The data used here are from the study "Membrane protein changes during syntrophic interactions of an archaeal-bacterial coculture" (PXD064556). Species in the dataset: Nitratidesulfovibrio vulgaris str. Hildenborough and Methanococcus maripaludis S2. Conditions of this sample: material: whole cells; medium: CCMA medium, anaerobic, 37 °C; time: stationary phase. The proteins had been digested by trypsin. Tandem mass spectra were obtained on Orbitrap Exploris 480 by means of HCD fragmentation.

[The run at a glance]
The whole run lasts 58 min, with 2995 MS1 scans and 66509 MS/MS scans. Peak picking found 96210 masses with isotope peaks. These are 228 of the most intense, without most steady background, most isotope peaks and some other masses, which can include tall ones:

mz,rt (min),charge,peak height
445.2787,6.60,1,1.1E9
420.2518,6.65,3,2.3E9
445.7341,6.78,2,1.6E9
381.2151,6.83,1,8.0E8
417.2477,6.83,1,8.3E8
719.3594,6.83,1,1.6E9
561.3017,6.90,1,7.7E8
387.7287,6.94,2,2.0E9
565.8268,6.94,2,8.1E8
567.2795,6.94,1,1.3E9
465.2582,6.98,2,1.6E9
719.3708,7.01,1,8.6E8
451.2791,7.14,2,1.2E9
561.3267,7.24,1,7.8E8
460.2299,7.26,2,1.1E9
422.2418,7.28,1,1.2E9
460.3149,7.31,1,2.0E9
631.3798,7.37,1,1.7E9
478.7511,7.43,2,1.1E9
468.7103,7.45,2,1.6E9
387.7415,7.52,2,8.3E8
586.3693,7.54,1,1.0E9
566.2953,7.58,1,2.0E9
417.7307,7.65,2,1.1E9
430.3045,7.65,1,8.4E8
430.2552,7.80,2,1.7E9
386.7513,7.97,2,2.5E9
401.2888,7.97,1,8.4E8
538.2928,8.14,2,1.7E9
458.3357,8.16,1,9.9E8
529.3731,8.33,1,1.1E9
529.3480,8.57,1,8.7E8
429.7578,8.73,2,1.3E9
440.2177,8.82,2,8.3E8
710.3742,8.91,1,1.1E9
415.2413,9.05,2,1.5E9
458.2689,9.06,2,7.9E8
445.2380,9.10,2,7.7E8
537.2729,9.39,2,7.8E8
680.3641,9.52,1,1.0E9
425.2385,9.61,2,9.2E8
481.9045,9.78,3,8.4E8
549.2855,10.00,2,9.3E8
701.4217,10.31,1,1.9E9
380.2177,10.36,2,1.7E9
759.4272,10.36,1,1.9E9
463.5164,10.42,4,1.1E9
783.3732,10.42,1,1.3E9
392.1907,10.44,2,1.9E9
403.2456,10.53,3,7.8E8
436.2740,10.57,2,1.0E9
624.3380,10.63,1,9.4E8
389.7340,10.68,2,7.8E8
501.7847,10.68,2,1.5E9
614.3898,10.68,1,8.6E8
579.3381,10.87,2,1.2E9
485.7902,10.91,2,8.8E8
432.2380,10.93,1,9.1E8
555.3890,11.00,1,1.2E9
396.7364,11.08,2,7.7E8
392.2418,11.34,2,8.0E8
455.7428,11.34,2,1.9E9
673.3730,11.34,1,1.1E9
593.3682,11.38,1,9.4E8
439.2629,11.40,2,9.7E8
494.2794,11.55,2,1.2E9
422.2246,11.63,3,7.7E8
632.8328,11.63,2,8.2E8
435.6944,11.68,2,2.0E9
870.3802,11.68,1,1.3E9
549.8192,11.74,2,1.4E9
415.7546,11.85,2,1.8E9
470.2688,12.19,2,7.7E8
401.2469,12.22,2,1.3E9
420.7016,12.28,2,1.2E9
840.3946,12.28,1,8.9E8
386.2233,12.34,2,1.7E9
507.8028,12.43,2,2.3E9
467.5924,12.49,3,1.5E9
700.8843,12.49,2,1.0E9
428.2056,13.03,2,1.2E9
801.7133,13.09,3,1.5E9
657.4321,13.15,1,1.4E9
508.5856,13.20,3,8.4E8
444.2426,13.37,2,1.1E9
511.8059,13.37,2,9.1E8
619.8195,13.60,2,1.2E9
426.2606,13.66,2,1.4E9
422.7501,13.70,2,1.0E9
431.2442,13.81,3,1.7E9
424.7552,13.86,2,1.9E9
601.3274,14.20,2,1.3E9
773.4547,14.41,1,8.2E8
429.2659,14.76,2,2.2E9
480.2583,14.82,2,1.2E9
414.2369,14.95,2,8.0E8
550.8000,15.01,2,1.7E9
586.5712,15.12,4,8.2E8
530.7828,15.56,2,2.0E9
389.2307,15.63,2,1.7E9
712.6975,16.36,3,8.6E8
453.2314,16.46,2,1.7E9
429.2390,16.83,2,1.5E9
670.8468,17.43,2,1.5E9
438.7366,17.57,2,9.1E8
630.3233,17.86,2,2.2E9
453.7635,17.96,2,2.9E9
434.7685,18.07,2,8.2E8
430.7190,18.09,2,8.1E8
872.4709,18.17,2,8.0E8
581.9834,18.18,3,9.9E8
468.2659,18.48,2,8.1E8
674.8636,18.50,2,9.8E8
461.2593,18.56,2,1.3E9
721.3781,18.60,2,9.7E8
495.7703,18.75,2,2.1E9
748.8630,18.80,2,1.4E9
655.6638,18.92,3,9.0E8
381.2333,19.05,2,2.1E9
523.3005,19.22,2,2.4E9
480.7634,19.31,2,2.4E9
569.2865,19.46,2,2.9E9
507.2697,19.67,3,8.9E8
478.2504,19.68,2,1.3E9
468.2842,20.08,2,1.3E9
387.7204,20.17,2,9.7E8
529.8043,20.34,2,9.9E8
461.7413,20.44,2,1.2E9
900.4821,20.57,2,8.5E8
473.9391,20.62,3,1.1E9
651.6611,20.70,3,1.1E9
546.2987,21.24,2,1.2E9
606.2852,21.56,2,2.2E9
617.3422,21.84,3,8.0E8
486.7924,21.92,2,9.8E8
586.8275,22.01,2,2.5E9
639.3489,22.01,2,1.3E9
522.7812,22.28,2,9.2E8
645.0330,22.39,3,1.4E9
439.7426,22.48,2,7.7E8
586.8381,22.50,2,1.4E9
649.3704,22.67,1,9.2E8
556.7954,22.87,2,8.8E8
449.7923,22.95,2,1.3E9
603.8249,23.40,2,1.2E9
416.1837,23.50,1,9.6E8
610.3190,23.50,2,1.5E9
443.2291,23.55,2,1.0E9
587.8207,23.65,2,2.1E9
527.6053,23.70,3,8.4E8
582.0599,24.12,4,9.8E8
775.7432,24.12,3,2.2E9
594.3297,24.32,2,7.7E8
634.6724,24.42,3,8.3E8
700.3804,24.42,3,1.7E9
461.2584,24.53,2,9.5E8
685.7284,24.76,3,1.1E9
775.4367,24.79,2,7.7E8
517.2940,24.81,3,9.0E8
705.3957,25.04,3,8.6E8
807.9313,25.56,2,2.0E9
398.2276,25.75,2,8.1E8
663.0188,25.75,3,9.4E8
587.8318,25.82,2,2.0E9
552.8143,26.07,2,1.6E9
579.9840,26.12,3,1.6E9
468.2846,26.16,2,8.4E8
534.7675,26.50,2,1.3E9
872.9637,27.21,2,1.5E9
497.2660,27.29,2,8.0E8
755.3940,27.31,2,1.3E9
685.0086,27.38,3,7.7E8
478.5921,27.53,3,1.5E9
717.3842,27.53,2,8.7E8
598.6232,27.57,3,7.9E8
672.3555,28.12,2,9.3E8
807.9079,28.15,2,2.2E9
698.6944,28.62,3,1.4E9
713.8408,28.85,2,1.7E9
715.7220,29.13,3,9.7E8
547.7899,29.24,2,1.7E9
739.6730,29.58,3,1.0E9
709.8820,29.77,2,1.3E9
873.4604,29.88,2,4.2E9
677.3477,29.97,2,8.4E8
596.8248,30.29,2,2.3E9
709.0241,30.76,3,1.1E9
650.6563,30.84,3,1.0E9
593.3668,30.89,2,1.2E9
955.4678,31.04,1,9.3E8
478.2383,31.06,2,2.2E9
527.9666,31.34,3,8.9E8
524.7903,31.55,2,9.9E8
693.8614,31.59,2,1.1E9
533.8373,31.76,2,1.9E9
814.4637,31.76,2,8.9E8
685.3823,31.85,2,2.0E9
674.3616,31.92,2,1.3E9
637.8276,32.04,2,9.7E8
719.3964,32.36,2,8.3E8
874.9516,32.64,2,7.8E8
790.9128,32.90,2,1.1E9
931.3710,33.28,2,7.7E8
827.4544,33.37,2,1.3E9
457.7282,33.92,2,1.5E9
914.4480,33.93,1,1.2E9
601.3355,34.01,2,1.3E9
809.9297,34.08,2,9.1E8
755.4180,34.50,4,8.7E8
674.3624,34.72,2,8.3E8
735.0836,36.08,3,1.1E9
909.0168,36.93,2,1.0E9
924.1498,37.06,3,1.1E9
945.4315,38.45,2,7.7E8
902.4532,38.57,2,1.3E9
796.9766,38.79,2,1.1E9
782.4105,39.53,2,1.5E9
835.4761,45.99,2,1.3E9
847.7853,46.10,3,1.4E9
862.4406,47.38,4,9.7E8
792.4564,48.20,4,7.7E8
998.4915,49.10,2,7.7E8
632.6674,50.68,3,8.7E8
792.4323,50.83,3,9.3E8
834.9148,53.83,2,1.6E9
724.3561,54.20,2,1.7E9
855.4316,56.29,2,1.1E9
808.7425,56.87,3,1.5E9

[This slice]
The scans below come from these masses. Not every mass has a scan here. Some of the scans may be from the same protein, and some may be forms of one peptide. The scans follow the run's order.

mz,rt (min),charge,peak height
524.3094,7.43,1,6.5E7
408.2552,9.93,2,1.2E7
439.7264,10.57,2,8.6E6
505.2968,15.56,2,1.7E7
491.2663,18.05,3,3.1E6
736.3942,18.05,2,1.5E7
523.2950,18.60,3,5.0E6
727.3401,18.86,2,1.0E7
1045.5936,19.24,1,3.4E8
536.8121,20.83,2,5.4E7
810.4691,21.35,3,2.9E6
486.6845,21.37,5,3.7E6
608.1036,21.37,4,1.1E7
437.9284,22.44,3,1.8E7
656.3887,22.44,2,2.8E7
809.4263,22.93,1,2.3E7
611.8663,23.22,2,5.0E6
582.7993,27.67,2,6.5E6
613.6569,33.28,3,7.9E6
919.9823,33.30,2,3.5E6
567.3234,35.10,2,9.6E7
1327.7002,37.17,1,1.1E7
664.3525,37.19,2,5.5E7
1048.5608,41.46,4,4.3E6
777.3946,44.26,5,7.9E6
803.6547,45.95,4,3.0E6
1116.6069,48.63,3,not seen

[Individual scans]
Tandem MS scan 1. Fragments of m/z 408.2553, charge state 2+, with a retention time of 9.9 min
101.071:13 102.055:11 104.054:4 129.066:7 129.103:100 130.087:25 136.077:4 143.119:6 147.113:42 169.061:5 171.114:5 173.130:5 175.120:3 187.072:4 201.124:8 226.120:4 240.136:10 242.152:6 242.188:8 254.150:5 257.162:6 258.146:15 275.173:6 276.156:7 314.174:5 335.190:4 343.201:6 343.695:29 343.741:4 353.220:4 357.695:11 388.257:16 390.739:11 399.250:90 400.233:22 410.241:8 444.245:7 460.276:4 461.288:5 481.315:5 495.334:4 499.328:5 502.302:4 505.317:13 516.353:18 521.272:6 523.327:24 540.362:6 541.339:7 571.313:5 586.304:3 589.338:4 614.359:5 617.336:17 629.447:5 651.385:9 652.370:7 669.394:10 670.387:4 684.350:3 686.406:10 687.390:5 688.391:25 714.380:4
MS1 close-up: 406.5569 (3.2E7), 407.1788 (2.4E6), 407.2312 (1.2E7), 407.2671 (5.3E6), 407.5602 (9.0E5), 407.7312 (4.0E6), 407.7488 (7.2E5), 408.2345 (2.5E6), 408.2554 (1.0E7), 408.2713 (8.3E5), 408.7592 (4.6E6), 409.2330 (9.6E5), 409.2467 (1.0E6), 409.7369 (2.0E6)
Assignments:
- Imm-Q, 101.071
- a(1), 102.055
- y(1)-H2O, 129.103
- y(1)-NH3, 130.087
- internal GI-CO, 143.119
- y(1), 147.113
- b(2)-H2O, 169.061
- internal GI, 171.114
- b(2), 187.072
- internal LQ, 242.152
- internal IK, 242.188
- y(2)-H2O, 257.162
- y(2)-NH3, 258.146
- y(2), 275.173
- y(3), 388.257
- precursor-H2O++, 399.250
- b(4)-H2O, 410.241
- y(4)-NH3, 499.328
- y(4), 516.353
- b(5)-H2O, 523.327
- b(5), 541.339
- b(6)-H2O, 651.385
- b(6)-NH3, 652.370
- b(6), 669.394
Peptide: EGIKLQK (99%)

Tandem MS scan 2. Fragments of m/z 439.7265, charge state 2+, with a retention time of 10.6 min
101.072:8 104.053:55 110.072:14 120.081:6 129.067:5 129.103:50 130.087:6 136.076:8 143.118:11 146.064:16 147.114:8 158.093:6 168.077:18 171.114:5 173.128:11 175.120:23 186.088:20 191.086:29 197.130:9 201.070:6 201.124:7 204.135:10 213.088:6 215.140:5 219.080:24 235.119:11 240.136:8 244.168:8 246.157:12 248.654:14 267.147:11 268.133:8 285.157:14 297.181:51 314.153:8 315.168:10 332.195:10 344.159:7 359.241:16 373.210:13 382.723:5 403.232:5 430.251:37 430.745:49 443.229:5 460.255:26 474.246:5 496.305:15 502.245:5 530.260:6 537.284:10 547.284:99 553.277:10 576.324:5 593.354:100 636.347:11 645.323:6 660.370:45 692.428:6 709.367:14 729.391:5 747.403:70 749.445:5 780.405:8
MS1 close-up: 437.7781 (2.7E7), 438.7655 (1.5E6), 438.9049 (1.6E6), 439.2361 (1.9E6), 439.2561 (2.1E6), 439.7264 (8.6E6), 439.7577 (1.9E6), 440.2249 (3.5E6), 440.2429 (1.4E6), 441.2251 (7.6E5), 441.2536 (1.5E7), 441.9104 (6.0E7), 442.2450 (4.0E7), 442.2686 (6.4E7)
Assignments:
- Imm-Q, 101.072
- Imm-M, 104.053
- y(1)-H2O, 129.103
- y(1)-NH3, 130.087
- y(1), 147.114
- a(2), 191.086
- b(2)-H2O, 201.070
- y(2), 204.135
- b(2), 219.080
- b(3)-H2O, 314.153
- y(3)-NH3, 315.168
- y(3), 332.195
- internal SGAQ, 344.159
- y(4), 403.232
- y(5)-NH3, 443.229
- y(5), 460.255
- y(6)-NH3, 530.260
- y(6), 547.284
- y(7), 660.370
- y(8)-H2O, 729.391
- y(8), 747.403
Peptide: MSISGAQGK (99%)
Likely interfering peptide: QGVPHIAR/2 at m/z 439.26, with y(1) 175.120, b(2) 186.088, y(2) 246.157, b(3) 285.157, y(3) 359.241, y(4) 496.305, y(5) 593.354, y(6) 692.428, y(7) 749.445

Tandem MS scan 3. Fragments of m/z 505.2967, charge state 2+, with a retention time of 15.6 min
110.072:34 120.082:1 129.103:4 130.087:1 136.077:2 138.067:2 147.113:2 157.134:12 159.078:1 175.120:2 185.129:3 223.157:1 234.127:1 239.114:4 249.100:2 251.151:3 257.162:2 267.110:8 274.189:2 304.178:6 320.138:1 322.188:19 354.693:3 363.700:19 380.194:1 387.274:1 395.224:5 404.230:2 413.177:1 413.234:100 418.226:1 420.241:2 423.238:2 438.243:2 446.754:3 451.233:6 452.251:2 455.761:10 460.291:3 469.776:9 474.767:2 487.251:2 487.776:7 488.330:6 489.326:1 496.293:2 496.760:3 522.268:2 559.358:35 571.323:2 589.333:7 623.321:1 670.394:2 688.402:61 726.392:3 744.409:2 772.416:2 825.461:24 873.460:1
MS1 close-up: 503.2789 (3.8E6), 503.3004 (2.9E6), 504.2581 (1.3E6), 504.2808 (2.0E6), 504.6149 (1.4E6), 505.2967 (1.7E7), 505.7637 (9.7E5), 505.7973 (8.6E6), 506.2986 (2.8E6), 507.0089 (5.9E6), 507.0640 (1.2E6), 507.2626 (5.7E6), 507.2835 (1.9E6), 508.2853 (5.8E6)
Assignments:
- Imm-H, 110.072
- a(2), 157.134
- b(2), 185.129
- internal LH-CO, 223.157
- internal HE-CO, 239.114
- internal HE-H2O, 249.100
- internal LH, 251.151
- y(2)-NH3, 257.162
- internal HE, 267.110
- y(2), 274.189
- b(3)-H2O, 304.178
- b(3), 322.188
- internal LHE, 380.194
- y(3), 387.274
- y(7)-H2O++, 404.230
- y(7)++, 413.234
- a(4), 423.238
- b(8)-NH3++, 438.243
- b(8)++, 446.754
- b(4), 451.233
- y(8)++, 469.776
- precursor-H2O++, 496.293
- b(5), 522.268
- y(5), 559.358
- b(6), 623.321
- y(6)-H2O, 670.394
- y(6), 688.402
- y(7), 825.461
Peptide: ALHEATIRV (99%)

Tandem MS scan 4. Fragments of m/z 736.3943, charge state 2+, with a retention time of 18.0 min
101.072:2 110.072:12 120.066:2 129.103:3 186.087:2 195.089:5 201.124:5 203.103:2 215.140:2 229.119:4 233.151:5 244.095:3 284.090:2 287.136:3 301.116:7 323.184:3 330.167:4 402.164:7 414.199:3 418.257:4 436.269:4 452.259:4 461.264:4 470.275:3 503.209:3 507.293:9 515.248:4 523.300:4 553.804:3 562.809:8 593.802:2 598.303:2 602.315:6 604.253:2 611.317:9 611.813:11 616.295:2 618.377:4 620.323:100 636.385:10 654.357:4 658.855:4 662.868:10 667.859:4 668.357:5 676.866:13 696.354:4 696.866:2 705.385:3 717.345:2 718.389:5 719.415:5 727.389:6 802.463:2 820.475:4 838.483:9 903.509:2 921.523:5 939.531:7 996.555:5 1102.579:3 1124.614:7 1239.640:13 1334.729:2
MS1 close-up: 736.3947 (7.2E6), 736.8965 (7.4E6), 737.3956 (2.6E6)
Assignments:
- Imm-Q, 101.072
- Imm-H, 110.072
- y(1), 120.066
- internal GQ, 186.087
- b(2), 195.089
- internal LS, 201.124
- internal TT, 203.103
- y(2)-H2O, 215.140
- internal DL, 229.119
- y(2), 233.151
- internal QD, 244.095
- internal TGQ, 287.136
- internal GQD, 301.116
- b(3), 323.184
- y(3)-H2O, 330.167
- internal TGQD, 402.164
- internal GQDL, 414.199
- b(4)-H2O, 418.257
- b(4), 436.269
- b(9)-H2O++, 461.264
- y(5)-H2O, 515.248
- b(5), 523.300
- b(11)-H2O++, 553.804
- b(11)++, 562.809
- b(12)-H2O++, 611.317
- b(12)-NH3++, 611.813
- y(6)-H2O, 616.295
- b(6)-H2O, 618.377
- b(12)++, 620.323
- b(6), 636.385
- y(13)-H2O++, 658.855
- y(13)++, 667.859
- b(13)-NH3++, 668.357
- b(13)++, 676.866
- y(7)-H2O, 717.345
- precursor-H2O++, 727.389
- b(8)-H2O, 820.475
- b(8), 838.483
- b(9)-H2O, 921.523
- b(9), 939.531
- b(10), 996.555
- b(11), 1124.614
- b(12), 1239.640
- y(13), 1334.729
Peptide: HGKLSLTTTGQDLT (99%)

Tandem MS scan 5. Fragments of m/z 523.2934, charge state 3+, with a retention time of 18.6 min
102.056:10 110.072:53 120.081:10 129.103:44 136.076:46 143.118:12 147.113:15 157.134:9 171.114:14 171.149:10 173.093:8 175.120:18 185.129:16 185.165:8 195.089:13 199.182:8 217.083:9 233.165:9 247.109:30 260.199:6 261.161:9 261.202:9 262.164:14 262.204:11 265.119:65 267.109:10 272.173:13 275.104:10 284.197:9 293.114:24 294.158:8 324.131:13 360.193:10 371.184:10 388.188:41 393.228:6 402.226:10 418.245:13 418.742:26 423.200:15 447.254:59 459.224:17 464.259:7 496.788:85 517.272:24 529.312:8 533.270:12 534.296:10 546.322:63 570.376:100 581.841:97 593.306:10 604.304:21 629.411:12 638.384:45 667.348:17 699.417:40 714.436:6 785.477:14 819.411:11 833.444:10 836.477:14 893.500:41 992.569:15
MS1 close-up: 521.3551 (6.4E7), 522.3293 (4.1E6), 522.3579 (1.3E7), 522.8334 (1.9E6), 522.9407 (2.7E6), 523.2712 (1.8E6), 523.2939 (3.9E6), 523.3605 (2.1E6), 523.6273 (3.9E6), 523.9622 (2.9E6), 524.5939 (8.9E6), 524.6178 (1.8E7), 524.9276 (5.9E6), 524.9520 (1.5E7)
Assignments:
- a(1), 102.056
- Imm-H, 110.072
- Imm-Y, 136.076
- internal AV-CO, 143.118
- internal LA-CO, 157.134
- internal AV, 171.114
- y(1), 175.120
- internal LA, 185.129
- internal GH, 195.089
- a(2), 265.119
- internal HE, 267.109
- b(2)-H2O, 275.104
- internal LAV, 284.197
- b(2), 293.114
- internal VGH, 294.158
- internal GHE, 324.131
- b(3)-H2O, 388.188
- internal VVGH, 393.228
- y(7)++, 418.742
- internal VGHE, 423.200
- y(8)++, 447.254
- b(4)-H2O, 459.224
- y(9)++, 496.788
- y(10)++, 546.322
- y(5), 570.376
- y(11)++, 581.841
- y(12)++, 638.384
- y(6), 699.417
- y(7), 836.477
- y(8), 893.500
- y(9), 992.569
Peptide: EYLAVVGHEPGKLR (99%)

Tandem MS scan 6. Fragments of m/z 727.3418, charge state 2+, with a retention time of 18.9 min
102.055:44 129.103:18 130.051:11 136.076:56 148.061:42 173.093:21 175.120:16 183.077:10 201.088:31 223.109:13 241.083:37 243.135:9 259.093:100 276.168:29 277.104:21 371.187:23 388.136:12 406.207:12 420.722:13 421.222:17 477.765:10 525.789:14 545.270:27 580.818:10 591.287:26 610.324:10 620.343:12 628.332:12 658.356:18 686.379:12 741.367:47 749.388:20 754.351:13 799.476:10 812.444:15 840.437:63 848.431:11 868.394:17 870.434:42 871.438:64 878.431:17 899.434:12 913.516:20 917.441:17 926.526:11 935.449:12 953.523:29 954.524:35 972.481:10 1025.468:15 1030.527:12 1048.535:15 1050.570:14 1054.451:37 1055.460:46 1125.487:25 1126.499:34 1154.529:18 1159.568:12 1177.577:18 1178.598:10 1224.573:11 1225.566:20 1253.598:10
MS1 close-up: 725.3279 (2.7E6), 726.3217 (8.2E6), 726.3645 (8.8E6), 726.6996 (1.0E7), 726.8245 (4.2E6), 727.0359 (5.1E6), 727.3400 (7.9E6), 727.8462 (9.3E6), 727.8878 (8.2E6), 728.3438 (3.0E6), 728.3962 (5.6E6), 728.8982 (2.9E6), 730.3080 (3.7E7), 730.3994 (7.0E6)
Assignments:
- a(1), 102.055
- y(1)-H2O, 130.051
- Imm-Y, 136.076
- y(1), 148.061
- a(2), 173.093
- b(2)-H2O, 183.077
- b(2), 201.088
- y(2)-H2O, 259.093
- y(2), 277.104
- y(3)-H2O, 388.136
- b(6)-H2O, 610.324
- b(6), 628.332
- b(9)-H2O, 917.441
- b(9), 935.449
- b(10)-H2O, 1030.527
- b(10), 1048.535
- y(10), 1154.529
- b(11)-H2O, 1159.568
- b(11), 1177.577
- y(11), 1253.598
Peptide: EAVEKAGYSLEEE (99%)
Likely interfering peptide: RAEAAANGVIVAGENYGQGSSR/3 at m/z 726.36, with y(1) 175.120, y(4) 406.207, y(6) 591.287, b(8) 741.367, y(7) 754.351, b(9) 840.437, y(8) 868.394, b(10) 953.523, y(12) 1224.573

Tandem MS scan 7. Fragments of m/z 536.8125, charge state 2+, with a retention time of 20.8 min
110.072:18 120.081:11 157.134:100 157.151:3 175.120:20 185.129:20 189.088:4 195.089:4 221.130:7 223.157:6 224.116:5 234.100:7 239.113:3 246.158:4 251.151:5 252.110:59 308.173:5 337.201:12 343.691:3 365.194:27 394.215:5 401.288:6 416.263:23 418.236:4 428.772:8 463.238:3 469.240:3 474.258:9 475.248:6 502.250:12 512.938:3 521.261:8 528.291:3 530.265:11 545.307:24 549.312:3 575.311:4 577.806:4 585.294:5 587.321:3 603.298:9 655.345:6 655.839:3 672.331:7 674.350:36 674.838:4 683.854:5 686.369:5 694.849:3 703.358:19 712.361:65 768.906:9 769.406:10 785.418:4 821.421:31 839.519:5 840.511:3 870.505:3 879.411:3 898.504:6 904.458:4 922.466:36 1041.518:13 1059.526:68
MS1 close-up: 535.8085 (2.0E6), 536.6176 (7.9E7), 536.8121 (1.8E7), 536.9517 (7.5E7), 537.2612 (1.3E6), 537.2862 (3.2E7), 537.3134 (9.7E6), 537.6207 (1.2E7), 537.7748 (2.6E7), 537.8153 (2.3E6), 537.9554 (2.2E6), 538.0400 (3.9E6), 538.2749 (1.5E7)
Assignments:
- y(1), 175.120
- a(2), 189.088
- y(3), 401.288
- y(7)++, 428.772
- b(6), 672.331
- b(7), 785.418
- y(7)-NH3, 839.519
- a(8), 870.505
- b(8), 898.504
Peptide: SEAIRDLIR (90%)
Likely interfering peptide: ALGGHIHTFEEGLAR/3 at m/z 536.62, with b(2) 185.129, y(2) 246.158, y(4) 416.263, y(5) 545.307, b(6) 549.312, y(6) 674.350, y(7) 821.421, y(8) 922.466, y(9) 1059.526

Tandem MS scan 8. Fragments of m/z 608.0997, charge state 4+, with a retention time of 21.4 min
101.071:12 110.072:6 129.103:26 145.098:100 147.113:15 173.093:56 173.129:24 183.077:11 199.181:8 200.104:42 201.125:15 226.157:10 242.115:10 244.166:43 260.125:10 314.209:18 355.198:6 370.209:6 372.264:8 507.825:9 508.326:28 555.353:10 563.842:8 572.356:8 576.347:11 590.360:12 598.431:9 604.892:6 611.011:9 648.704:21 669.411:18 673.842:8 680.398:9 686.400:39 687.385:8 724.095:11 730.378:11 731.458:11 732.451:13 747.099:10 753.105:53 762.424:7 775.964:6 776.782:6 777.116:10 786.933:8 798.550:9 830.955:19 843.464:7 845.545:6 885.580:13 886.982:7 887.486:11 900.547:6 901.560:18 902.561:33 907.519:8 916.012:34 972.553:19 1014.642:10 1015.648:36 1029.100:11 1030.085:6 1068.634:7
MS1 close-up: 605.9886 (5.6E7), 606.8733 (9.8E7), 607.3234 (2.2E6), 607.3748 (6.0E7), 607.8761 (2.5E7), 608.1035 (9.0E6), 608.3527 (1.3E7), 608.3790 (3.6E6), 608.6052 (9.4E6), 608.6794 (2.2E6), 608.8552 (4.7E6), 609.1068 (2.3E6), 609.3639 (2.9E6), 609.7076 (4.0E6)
Assignments:
- Imm-H, 110.072
- y(1)-H2O, 129.103
- a(2), 145.098
- y(1), 147.113
- b(2), 173.093
- internal SI-CO, 173.129
- internal SI, 201.125
- y(2)-H2O, 226.157
- b(3)-H2O, 242.115
- y(2), 244.166
- b(3), 260.125
- internal SIL, 314.209
- b(4)-H2O, 355.198
- y(3), 372.264
- y(10)++, 576.347
- y(5), 598.431
- y(16)+++, 611.011
- y(17)+++, 648.704
- y(18)+++, 686.400
- y(19)+++, 724.095
- y(20)+++, 753.105
- y(13)++, 762.424
- y(21)+++, 776.782
- y(21)+++ iso1, 777.116
- y(7), 798.550
- y(14)++, 830.955
- y(8), 885.580
- y(16)++, 916.012
- y(17)++, 972.553
- y(18)++, 1029.100
Peptide: TASILIGIHKEDEHSSIIIKPK (90%)

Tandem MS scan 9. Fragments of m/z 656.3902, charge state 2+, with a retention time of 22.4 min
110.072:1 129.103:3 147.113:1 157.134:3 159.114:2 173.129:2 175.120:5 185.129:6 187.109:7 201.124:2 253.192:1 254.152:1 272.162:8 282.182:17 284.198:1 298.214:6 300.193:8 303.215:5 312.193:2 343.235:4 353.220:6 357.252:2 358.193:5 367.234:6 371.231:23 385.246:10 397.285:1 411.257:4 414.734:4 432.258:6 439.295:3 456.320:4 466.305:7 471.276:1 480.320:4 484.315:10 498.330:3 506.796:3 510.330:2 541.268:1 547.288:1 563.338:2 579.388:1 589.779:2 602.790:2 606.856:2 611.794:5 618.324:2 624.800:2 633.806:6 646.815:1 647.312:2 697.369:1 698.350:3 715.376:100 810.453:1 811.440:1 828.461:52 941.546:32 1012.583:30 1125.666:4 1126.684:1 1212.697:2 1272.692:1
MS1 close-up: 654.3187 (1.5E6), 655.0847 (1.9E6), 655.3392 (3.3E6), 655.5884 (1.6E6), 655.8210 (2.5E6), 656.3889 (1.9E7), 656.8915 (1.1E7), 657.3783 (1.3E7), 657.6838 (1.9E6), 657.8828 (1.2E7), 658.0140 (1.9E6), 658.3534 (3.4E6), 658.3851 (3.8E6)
Assignments:
- internal IA-CO, 157.134
- a(2), 159.114
- internal SI-CO, 173.129
- y(1), 175.120
- internal IA, 185.129
- b(2), 187.109
- internal SI, 201.124
- internal SIA-H2O, 254.152
- internal SIA, 272.162
- b(3)-H2O, 282.182
- internal IAI, 298.214
- b(3), 300.193
- y(2), 303.215
- a(4), 343.235
- b(4)-H2O, 353.220
- y(6)++, 358.193
- b(4), 371.231
- internal SIAI, 385.246
- y(7)++, 414.734
- y(3), 432.258
- a(5), 456.320
- b(5)-H2O, 466.305
- y(8)++, 471.276
- b(5), 484.315
- y(9)++, 506.796
- internal PADEK, 541.268
- y(4), 547.288
- y(10)++, 563.338
- b(6)-H2O, 579.388
- y(11)++, 606.856
- y(5), 618.324
- y(6)-H2O, 697.369
- y(6)-NH3, 698.350
- y(6), 715.376
- y(7)-H2O, 810.453
- y(7)-NH3, 811.440
- y(7), 828.461
- y(8), 941.546
- y(9), 1012.583
- y(10), 1125.666
- y(11), 1212.697
Peptide: VSIAILPADEKR (99%)

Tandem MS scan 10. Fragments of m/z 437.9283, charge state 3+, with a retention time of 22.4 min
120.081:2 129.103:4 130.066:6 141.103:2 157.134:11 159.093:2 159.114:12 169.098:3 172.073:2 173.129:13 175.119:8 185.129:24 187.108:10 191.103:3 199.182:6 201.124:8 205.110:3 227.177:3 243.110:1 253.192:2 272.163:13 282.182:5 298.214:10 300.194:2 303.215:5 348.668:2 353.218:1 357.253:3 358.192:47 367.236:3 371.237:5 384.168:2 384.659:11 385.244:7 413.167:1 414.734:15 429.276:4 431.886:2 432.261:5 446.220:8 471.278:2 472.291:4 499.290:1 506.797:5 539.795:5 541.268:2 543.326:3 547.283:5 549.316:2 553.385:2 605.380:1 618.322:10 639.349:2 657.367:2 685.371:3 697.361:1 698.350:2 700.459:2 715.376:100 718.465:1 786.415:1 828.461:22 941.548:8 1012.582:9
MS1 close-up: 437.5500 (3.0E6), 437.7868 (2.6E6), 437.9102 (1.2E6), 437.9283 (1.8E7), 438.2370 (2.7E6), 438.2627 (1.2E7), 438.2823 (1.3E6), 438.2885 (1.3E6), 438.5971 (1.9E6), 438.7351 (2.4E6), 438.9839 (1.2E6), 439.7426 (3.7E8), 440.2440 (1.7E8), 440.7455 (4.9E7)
The same neutral mass as scan 9, at another charge and at about the same time. The peaks in common include that scan's y(6), y(6)++, y(7), y(7)++, y(8), y(8)++, y(9) and y(9)++.
Assignments:
- internal IA-CO, 157.134
- a(2), 159.114
- b(2)-H2O, 169.098
- internal SI-CO, 173.129
- y(1), 175.119
- internal IA, 185.129
- b(2), 187.108
- internal IL-CO, 199.182
- internal SI, 201.124
- internal IL, 227.177
- internal SIA, 272.163
- b(3)-H2O, 282.182
- internal IAI, 298.214
- b(3), 300.194
- y(2), 303.215
- b(4)-H2O, 353.218
- y(6)++, 358.192
- internal SIAI, 385.244
- internal PADE, 413.167
- y(7)++, 414.734
- y(3), 432.261
- y(8)++, 471.278
- y(9)++, 506.797
- y(4), 547.283
- y(5), 618.322
- y(6)-H2O, 697.361
- y(6)-NH3, 698.350
- y(6), 715.376
- y(7), 828.461
- y(8), 941.548
- y(9), 1012.582
Peptide: VSIAILPADEKR (99%)

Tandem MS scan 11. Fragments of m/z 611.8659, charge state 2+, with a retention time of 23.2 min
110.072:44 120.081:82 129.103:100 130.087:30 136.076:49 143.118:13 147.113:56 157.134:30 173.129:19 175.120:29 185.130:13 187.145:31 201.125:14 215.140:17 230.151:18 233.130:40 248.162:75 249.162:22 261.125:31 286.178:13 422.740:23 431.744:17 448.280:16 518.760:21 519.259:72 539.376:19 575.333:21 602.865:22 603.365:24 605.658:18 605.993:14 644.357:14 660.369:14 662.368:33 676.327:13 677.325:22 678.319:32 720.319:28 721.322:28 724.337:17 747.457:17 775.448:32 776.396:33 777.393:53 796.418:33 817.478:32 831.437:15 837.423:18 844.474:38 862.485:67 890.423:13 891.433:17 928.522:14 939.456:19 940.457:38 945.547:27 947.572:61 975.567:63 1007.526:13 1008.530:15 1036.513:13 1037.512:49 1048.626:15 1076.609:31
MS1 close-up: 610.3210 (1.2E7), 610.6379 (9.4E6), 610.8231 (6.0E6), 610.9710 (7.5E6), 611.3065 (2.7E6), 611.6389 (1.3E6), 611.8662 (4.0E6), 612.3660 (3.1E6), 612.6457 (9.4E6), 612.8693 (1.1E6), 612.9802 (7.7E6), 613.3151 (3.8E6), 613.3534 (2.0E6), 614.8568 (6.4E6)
Assignments:
- y(1)-H2O, 129.103
- y(1)-NH3, 130.087
- Imm-Y, 136.076
- y(1), 147.113
- y(2)-H2O, 230.151
- y(2), 248.162
- b(8)-H2O++, 422.740
- b(8)++, 431.744
- y(4), 448.280
- b(5), 575.333
- precursor-H2O++, 602.865
- precursor-H2O++ iso1, 603.365
- b(6)-H2O, 644.357
- b(6), 662.368
- a(7), 747.457
- b(7), 775.448
- b(8)-H2O, 844.474
- b(8), 862.485
- a(9), 947.572
- b(9), 975.567
- a(10), 1048.626
- b(10), 1076.609
Peptide: RAAYLSISITK (99%)
Likely interfering peptide: TIAVIGYGSQGR/2 at m/z 611.34, with y(1) 175.120, b(2) 215.140, b(3) 286.178, y(7) 724.337, y(8) 837.423, y(10) 1007.526

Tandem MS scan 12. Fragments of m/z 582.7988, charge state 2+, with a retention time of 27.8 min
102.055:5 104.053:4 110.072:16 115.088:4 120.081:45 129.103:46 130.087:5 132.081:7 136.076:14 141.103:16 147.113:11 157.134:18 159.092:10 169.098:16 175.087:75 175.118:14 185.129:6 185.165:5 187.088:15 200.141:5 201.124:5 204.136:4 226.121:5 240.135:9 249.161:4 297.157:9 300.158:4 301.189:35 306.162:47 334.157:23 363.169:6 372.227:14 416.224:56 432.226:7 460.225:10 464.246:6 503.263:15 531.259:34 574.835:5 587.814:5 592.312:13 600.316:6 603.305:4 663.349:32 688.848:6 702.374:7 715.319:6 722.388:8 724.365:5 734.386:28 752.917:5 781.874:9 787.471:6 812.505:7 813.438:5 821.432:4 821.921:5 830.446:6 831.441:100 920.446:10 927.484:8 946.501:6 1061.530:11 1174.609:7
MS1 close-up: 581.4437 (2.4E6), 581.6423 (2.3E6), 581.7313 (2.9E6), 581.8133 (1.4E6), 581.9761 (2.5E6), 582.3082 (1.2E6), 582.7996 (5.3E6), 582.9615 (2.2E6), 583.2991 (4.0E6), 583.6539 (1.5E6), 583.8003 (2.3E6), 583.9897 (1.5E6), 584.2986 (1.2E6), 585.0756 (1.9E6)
Assignments:
- Imm-F, 120.081
- y(1)-H2O, 129.103
- y(1)-NH3, 130.087
- Imm-Y, 136.076
- internal PA-CO, 141.103
- y(1), 147.113
- Imm-W, 159.092
- internal PA, 169.098
- y(2), 204.136
- internal APG, 226.121
- internal PAA, 240.135
- internal PAAG, 297.157
- y(3), 301.189
- a(2), 306.162
- b(2), 334.157
- internal AAGY, 363.169
- y(4), 372.227
- y(9)++, 416.224
- internal PAAGY, 460.225
- internal PAAGYA, 531.259
- y(6), 592.312
- y(7), 663.349
- y(8), 734.386
- y(9), 831.441
Peptide: FWPAAGYAPGK (99%)

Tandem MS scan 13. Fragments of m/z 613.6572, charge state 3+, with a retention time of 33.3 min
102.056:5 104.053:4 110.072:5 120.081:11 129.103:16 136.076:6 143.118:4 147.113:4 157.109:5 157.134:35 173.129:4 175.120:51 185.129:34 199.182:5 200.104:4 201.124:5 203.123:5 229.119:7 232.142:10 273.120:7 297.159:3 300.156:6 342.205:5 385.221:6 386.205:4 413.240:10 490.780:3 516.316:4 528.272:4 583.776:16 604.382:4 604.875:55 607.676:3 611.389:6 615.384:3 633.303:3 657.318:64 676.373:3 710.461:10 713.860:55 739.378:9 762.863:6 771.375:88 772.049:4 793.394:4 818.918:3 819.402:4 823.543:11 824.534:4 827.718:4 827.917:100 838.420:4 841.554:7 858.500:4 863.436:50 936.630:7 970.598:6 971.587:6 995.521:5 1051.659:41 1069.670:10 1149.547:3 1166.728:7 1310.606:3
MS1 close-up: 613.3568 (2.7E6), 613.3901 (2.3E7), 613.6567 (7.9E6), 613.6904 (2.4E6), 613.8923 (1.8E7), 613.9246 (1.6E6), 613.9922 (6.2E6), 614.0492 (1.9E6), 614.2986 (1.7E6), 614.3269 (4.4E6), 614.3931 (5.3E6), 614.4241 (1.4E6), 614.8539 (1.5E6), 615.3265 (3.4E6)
Assignments:
- Imm-E, 102.056
- Imm-F, 120.081
- Imm-Y, 136.076
- y(1)-H2O, 157.109
- a(2), 157.134
- y(1), 175.120
- b(2), 185.129
- internal LD-CO, 201.124
- internal LD, 229.119
- y(2), 232.142
- internal ALD, 300.156
- internal LDI, 342.205
- b(4), 413.240
- y(11)++, 657.318
- y(12)++, 713.860
- y(13)-NH3++, 762.863
- y(13)++, 771.375
- y(14)-H2O++, 818.918
- y(14)-NH3++, 819.402
- y(14)++, 827.917
- y(15)++, 863.436
Peptide: LALDIFTQGREYAEGR (99%)
Likely interfering peptide: RVELLVLIDR/2 at m/z 613.39, with b(3) 385.221, y(4) 516.316, b(5) 611.389, y(5) 615.384, b(6) 710.461, b(7) 823.543, y(7) 841.554, b(8) 936.630, y(8) 970.598, b(9) 1051.659, y(9) 1069.670

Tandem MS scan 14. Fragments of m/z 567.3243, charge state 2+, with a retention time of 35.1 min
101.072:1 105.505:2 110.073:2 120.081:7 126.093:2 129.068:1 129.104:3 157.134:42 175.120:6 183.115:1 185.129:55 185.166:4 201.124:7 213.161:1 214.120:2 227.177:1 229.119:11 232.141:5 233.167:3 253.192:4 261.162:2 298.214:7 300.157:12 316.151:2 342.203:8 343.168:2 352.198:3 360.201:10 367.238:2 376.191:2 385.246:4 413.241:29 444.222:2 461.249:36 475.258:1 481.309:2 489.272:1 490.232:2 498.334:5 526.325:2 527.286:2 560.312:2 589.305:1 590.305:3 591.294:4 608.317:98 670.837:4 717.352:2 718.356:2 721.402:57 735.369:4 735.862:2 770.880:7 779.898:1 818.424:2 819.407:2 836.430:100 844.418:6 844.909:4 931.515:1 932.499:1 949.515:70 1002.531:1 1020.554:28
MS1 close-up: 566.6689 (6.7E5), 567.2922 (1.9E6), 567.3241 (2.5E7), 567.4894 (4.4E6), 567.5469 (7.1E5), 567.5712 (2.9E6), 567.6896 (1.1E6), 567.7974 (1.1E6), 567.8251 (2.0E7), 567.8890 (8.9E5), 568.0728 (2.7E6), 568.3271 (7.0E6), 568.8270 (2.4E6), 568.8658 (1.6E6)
Compared with scan 13, the neutral mass is about 705.32 Da lighter. Recurring here: that scan's b(2), b(4), y(1) and y(2). Shifted by that mass, divided by the ion's charge: scan 13's y(14)++ to 475.258 (y(8)++ here).
Assignments:
- Imm-Q, 101.072
- Imm-F, 120.081
- a(2), 157.134
- y(1), 175.120
- b(2), 185.129
- internal LD-CO, 201.124
- internal LD, 229.119
- y(2), 232.141
- internal IF-CO, 233.167
- internal IF, 261.162
- b(3), 298.214
- internal ALD, 300.157
- internal LDI, 342.203
- y(6)-H2O++, 352.198
- y(3), 360.201
- internal DIF, 376.191
- a(4), 385.246
- b(4), 413.241
- y(4)-NH3, 444.222
- y(4), 461.249
- y(8)++, 475.258
- internal LDIF, 489.272
- a(5), 498.334
- b(5), 526.325
- y(5)-H2O, 590.305
- y(5)-NH3, 591.294
- y(5), 608.317
- y(6), 721.402
- y(7)-H2O, 818.424
- y(7)-NH3, 819.407
- y(7), 836.430
- y(8), 949.515
- y(9), 1020.554
Peptide: LALDIFTQGR (99%)

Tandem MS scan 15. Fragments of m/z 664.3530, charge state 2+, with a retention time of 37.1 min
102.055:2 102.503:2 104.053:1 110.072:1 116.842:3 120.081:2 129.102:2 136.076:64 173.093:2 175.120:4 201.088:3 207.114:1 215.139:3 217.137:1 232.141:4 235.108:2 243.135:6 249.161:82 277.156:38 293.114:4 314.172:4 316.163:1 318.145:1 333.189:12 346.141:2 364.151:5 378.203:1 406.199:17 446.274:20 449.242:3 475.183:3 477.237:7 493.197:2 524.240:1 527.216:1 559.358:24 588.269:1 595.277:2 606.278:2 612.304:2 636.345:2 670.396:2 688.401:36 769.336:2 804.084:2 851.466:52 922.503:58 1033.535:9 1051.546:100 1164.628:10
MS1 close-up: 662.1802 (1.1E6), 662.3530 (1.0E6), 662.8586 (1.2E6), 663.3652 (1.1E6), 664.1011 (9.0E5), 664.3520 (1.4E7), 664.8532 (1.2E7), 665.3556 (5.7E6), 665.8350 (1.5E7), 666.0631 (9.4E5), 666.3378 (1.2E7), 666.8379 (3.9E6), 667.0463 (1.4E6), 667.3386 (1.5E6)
Assignments:
- Imm-E, 102.055
- Imm-Y, 136.076
- internal EA-CO, 173.093
- y(1), 175.120
- internal EA, 201.088
- internal AY-CO, 207.114
- internal LT, 215.139
- y(2), 232.141
- internal AY, 235.108
- internal LE, 243.135
- a(2), 249.161
- b(2), 277.156
- internal YE, 293.114
- internal LEA, 314.172
- y(3)-NH3, 316.163
- y(3), 333.189
- internal EAY-H2O, 346.141
- internal EAY, 364.151
- a(3), 378.203
- b(3), 406.199
- y(4), 446.274
- a(4), 449.242
- b(4), 477.237
- internal EAYE, 493.197
- y(5), 559.358
- y(6)-H2O, 670.396
- y(6), 688.401
- b(6), 769.336
- y(7), 851.466
- y(8), 922.503
- y(9)-H2O, 1033.535
- y(9), 1051.546
- y(10), 1164.628
Peptide: YLEAYEILTGR (99%)

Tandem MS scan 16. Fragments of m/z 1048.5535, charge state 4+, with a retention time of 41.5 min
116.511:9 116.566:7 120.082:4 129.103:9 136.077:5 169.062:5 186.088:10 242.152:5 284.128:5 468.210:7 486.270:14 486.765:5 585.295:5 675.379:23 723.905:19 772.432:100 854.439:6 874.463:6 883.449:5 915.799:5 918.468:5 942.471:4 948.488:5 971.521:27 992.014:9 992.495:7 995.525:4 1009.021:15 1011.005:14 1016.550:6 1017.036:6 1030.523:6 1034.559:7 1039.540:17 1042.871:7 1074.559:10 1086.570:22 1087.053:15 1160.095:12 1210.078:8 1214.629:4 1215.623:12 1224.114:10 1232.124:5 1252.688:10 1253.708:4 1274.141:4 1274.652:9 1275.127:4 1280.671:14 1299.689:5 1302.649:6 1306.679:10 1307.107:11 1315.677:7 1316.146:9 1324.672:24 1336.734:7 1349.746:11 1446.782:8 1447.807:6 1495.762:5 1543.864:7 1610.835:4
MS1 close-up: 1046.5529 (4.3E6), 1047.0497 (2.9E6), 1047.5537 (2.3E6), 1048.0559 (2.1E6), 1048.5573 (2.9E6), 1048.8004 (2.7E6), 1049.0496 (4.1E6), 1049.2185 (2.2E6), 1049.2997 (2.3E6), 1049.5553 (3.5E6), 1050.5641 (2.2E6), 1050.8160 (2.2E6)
Assignments:
- Imm-F, 120.082
- Imm-Y, 136.077
- b(2)-NH3, 169.062
- b(2), 186.088
- internal PAD, 284.128
- y(9)++, 486.270
- y(13)++, 675.379
- y(14)++, 723.905
- y(15)++, 772.432
- y(8), 874.463
- b(22)+++, 883.449
- b(23)+++, 915.799
- y(9), 971.521
- b(17)++, 1011.005
- b(20)++, 1210.078
- y(12), 1252.688
- b(21)++, 1274.141
- y(33)+++, 1274.652
- b(11)-H2O, 1302.649
- b(22)-NH3++, 1316.146
- b(22)++, 1324.672
- y(13), 1349.746
- y(14), 1446.782
- y(15), 1543.864
- b(28)++, 1610.835
Peptide: GQPSFDKQYLRDWLSAQPWDKTPPPPALPADVIAETR (90%)

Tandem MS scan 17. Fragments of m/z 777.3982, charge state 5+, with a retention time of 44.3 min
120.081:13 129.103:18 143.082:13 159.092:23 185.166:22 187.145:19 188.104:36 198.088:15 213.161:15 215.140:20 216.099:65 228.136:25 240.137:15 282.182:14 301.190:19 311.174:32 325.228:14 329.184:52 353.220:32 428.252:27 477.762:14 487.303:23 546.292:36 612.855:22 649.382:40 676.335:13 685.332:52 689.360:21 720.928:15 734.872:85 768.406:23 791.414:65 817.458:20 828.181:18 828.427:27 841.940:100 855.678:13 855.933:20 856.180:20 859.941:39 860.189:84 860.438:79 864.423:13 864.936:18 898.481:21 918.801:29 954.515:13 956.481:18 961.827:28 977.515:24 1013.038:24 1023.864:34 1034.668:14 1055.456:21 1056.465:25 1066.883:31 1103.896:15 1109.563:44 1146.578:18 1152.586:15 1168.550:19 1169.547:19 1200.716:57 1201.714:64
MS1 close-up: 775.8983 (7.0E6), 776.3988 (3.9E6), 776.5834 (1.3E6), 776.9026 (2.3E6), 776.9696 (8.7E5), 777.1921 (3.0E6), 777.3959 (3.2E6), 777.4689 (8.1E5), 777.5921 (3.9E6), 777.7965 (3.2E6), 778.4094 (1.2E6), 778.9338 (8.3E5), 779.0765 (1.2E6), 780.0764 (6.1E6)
Assignments:
- Imm-W, 159.092
- internal LV-CO, 185.166
- internal TL-CO, 187.145
- a(2), 188.104
- b(2)-H2O, 198.088
- internal LV, 213.161
- internal TL, 215.140
- b(2), 216.099
- internal VQ, 228.136
- a(3), 301.190
- b(3)-H2O, 311.174
- b(3), 329.184
- b(4), 428.252
- y(8)++, 477.762
- y(4), 487.303
- y(9)++, 546.292
- y(11)-H2O++, 676.335
- y(11)++, 685.332
- y(6), 689.360
- y(12)++, 734.872
- y(13)++, 791.414
- y(7), 817.458
- y(14)++, 841.940
- y(15)++, 898.481
- y(24)+++, 918.801
- y(8), 954.515
- y(25)+++, 961.827
- y(17)++, 977.515
- y(18)++, 1013.038
Peptide: NTLVQQEWEDTDREIAGTLTLVYDHHKSDLAQR isolated at M+1 (95%)

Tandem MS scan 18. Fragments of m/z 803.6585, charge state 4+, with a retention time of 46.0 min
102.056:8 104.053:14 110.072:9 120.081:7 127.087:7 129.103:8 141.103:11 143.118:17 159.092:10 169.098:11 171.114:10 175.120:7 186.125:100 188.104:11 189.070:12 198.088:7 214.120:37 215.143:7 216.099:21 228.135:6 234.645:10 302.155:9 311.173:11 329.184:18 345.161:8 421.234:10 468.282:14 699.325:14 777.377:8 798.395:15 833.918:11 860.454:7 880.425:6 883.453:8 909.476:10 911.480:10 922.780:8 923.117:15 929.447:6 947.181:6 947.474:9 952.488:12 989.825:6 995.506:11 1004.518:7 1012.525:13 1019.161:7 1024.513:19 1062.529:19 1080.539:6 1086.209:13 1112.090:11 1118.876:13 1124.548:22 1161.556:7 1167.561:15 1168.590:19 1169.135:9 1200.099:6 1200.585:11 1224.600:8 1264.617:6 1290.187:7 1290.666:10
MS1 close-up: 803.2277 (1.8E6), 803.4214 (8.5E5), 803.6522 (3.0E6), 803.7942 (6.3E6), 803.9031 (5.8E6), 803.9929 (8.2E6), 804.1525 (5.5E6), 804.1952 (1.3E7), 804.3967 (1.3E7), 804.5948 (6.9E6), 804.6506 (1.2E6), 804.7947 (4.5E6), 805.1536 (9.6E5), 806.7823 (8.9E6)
Assignments:
- Imm-E, 102.056
- Imm-H, 110.072
- y(1)-H2O, 129.103
- Imm-W, 159.092
- a(2), 188.104
- b(2)-H2O, 198.088
- b(2), 216.099
- b(3)-H2O, 311.173
- b(3), 329.184
- y(3), 421.234
- y(5), 699.325
- y(6), 798.395
- y(7), 911.480
- b(15)++, 929.447
- y(8)-NH3, 995.506
- y(8), 1012.525
- y(20)++, 1200.099
- y(21)++, 1264.617
Peptide: NTLVQQEWEDTDREIAGTLTLVYDHHK (90%)

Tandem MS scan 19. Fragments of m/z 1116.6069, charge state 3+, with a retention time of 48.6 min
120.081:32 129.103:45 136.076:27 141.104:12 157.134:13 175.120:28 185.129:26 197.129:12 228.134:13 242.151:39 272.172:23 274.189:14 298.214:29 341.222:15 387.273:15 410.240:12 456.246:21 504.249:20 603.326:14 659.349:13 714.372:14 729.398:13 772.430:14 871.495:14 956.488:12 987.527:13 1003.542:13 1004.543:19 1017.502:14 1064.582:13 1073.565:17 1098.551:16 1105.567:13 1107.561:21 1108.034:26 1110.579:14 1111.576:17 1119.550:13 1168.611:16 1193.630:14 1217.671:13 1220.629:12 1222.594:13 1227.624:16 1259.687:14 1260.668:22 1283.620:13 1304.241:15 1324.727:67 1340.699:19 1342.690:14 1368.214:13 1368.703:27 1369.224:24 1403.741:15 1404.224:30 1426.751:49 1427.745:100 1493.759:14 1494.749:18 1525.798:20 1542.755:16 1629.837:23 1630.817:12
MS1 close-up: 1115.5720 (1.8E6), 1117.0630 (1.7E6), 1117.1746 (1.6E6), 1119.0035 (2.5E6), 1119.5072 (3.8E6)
Assignments: -
Peptide: none found

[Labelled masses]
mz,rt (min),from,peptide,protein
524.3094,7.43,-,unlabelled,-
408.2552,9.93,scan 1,EGIKLQK,Uncharacterized protein (Q6M0D6)
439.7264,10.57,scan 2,MSISGAQGK,Uncharacterized protein (Q6M0D6)
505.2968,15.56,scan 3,ALHEATIRV,Uncharacterized protein (Q72EI8)
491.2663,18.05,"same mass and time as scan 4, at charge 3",HGKLSLTTTGQDLT,DVU_2891
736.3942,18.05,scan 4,HGKLSLTTTGQDLT,DVU_2891
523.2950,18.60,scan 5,EYLAVVGHEPGKLR,Uncharacterized protein (Q72EI8)
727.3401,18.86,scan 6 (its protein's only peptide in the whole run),EAVEKAGYSLEEE,Heavy metal-binding domain protein (Q72DE2) (rests on one peptide)
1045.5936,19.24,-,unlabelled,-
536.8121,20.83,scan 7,SEAIRDLIR,DVU_2891
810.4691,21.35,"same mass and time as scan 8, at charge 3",TASILIGIHKEDEHSSIIIKPK,Uncharacterized protein (Q6M0D6)
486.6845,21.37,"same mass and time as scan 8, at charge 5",TASILIGIHKEDEHSSIIIKPK,Uncharacterized protein (Q6M0D6)
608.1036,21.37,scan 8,TASILIGIHKEDEHSSIIIKPK,Uncharacterized protein (Q6M0D6)
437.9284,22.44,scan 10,VSIAILPADEKR,Uncharacterized protein (Q6M0D6)
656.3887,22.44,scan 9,VSIAILPADEKR,Uncharacterized protein (Q6M0D6)
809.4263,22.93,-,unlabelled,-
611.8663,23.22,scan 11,RAAYLSISITK,Uncharacterized protein (Q6M0D6)
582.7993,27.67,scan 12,FWPAAGYAPGK,purC
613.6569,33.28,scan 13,LALDIFTQGREYAEGR,purC
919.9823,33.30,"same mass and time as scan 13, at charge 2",LALDIFTQGREYAEGR,purC
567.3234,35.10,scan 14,LALDIFTQGR,purC
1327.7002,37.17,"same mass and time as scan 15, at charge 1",YLEAYEILTGR,purC
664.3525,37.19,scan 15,YLEAYEILTGR,purC
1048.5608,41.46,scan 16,GQPSFDKQYLRDWLSAQPWDKTPPPPALPADVIAETR,purC
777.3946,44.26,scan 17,NTLVQQEWEDTDREIAGTLTLVYDHHKSDLAQR isolated at M+1,DVU_2891
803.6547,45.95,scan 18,NTLVQQEWEDTDREIAGTLTLVYDHHK,DVU_2891
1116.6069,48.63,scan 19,unlabelled,-

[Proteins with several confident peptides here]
- Scans 1, 2, 8, 9, 10 and 11: 5 peptides of Uncharacterized protein (MMP0335, Q6M0D6, Methanococcus maripaludis). These scans cover residues 1-9, 66-72 and 86-130 of its 137 residues.
- Scans 3 and 5: 2 peptides of Uncharacterized protein (DVU_0590, Q72EI8, Nitratidesulfovibrio vulgaris). These scans cover residues 43-56 and 126-134 of its 134 residues.
- Scans 4, 7, 17 and 18: 4 peptides of Putative nickel-responsive regulator (DVU_2891, Q727G4, Nitratidesulfovibrio vulgaris). These scans cover residues 32-73 and 126-139 of its 139 residues.
- Scans 12, 13, 14, 15 and 16: 5 peptides of Phosphoribosylaminoimidazole-succinocarboxamide synthase (purC, Q72DY4, Nitratidesulfovibrio vulgaris). These scans cover residues 187-202, 234-281 and 284-294 of its 298 residues.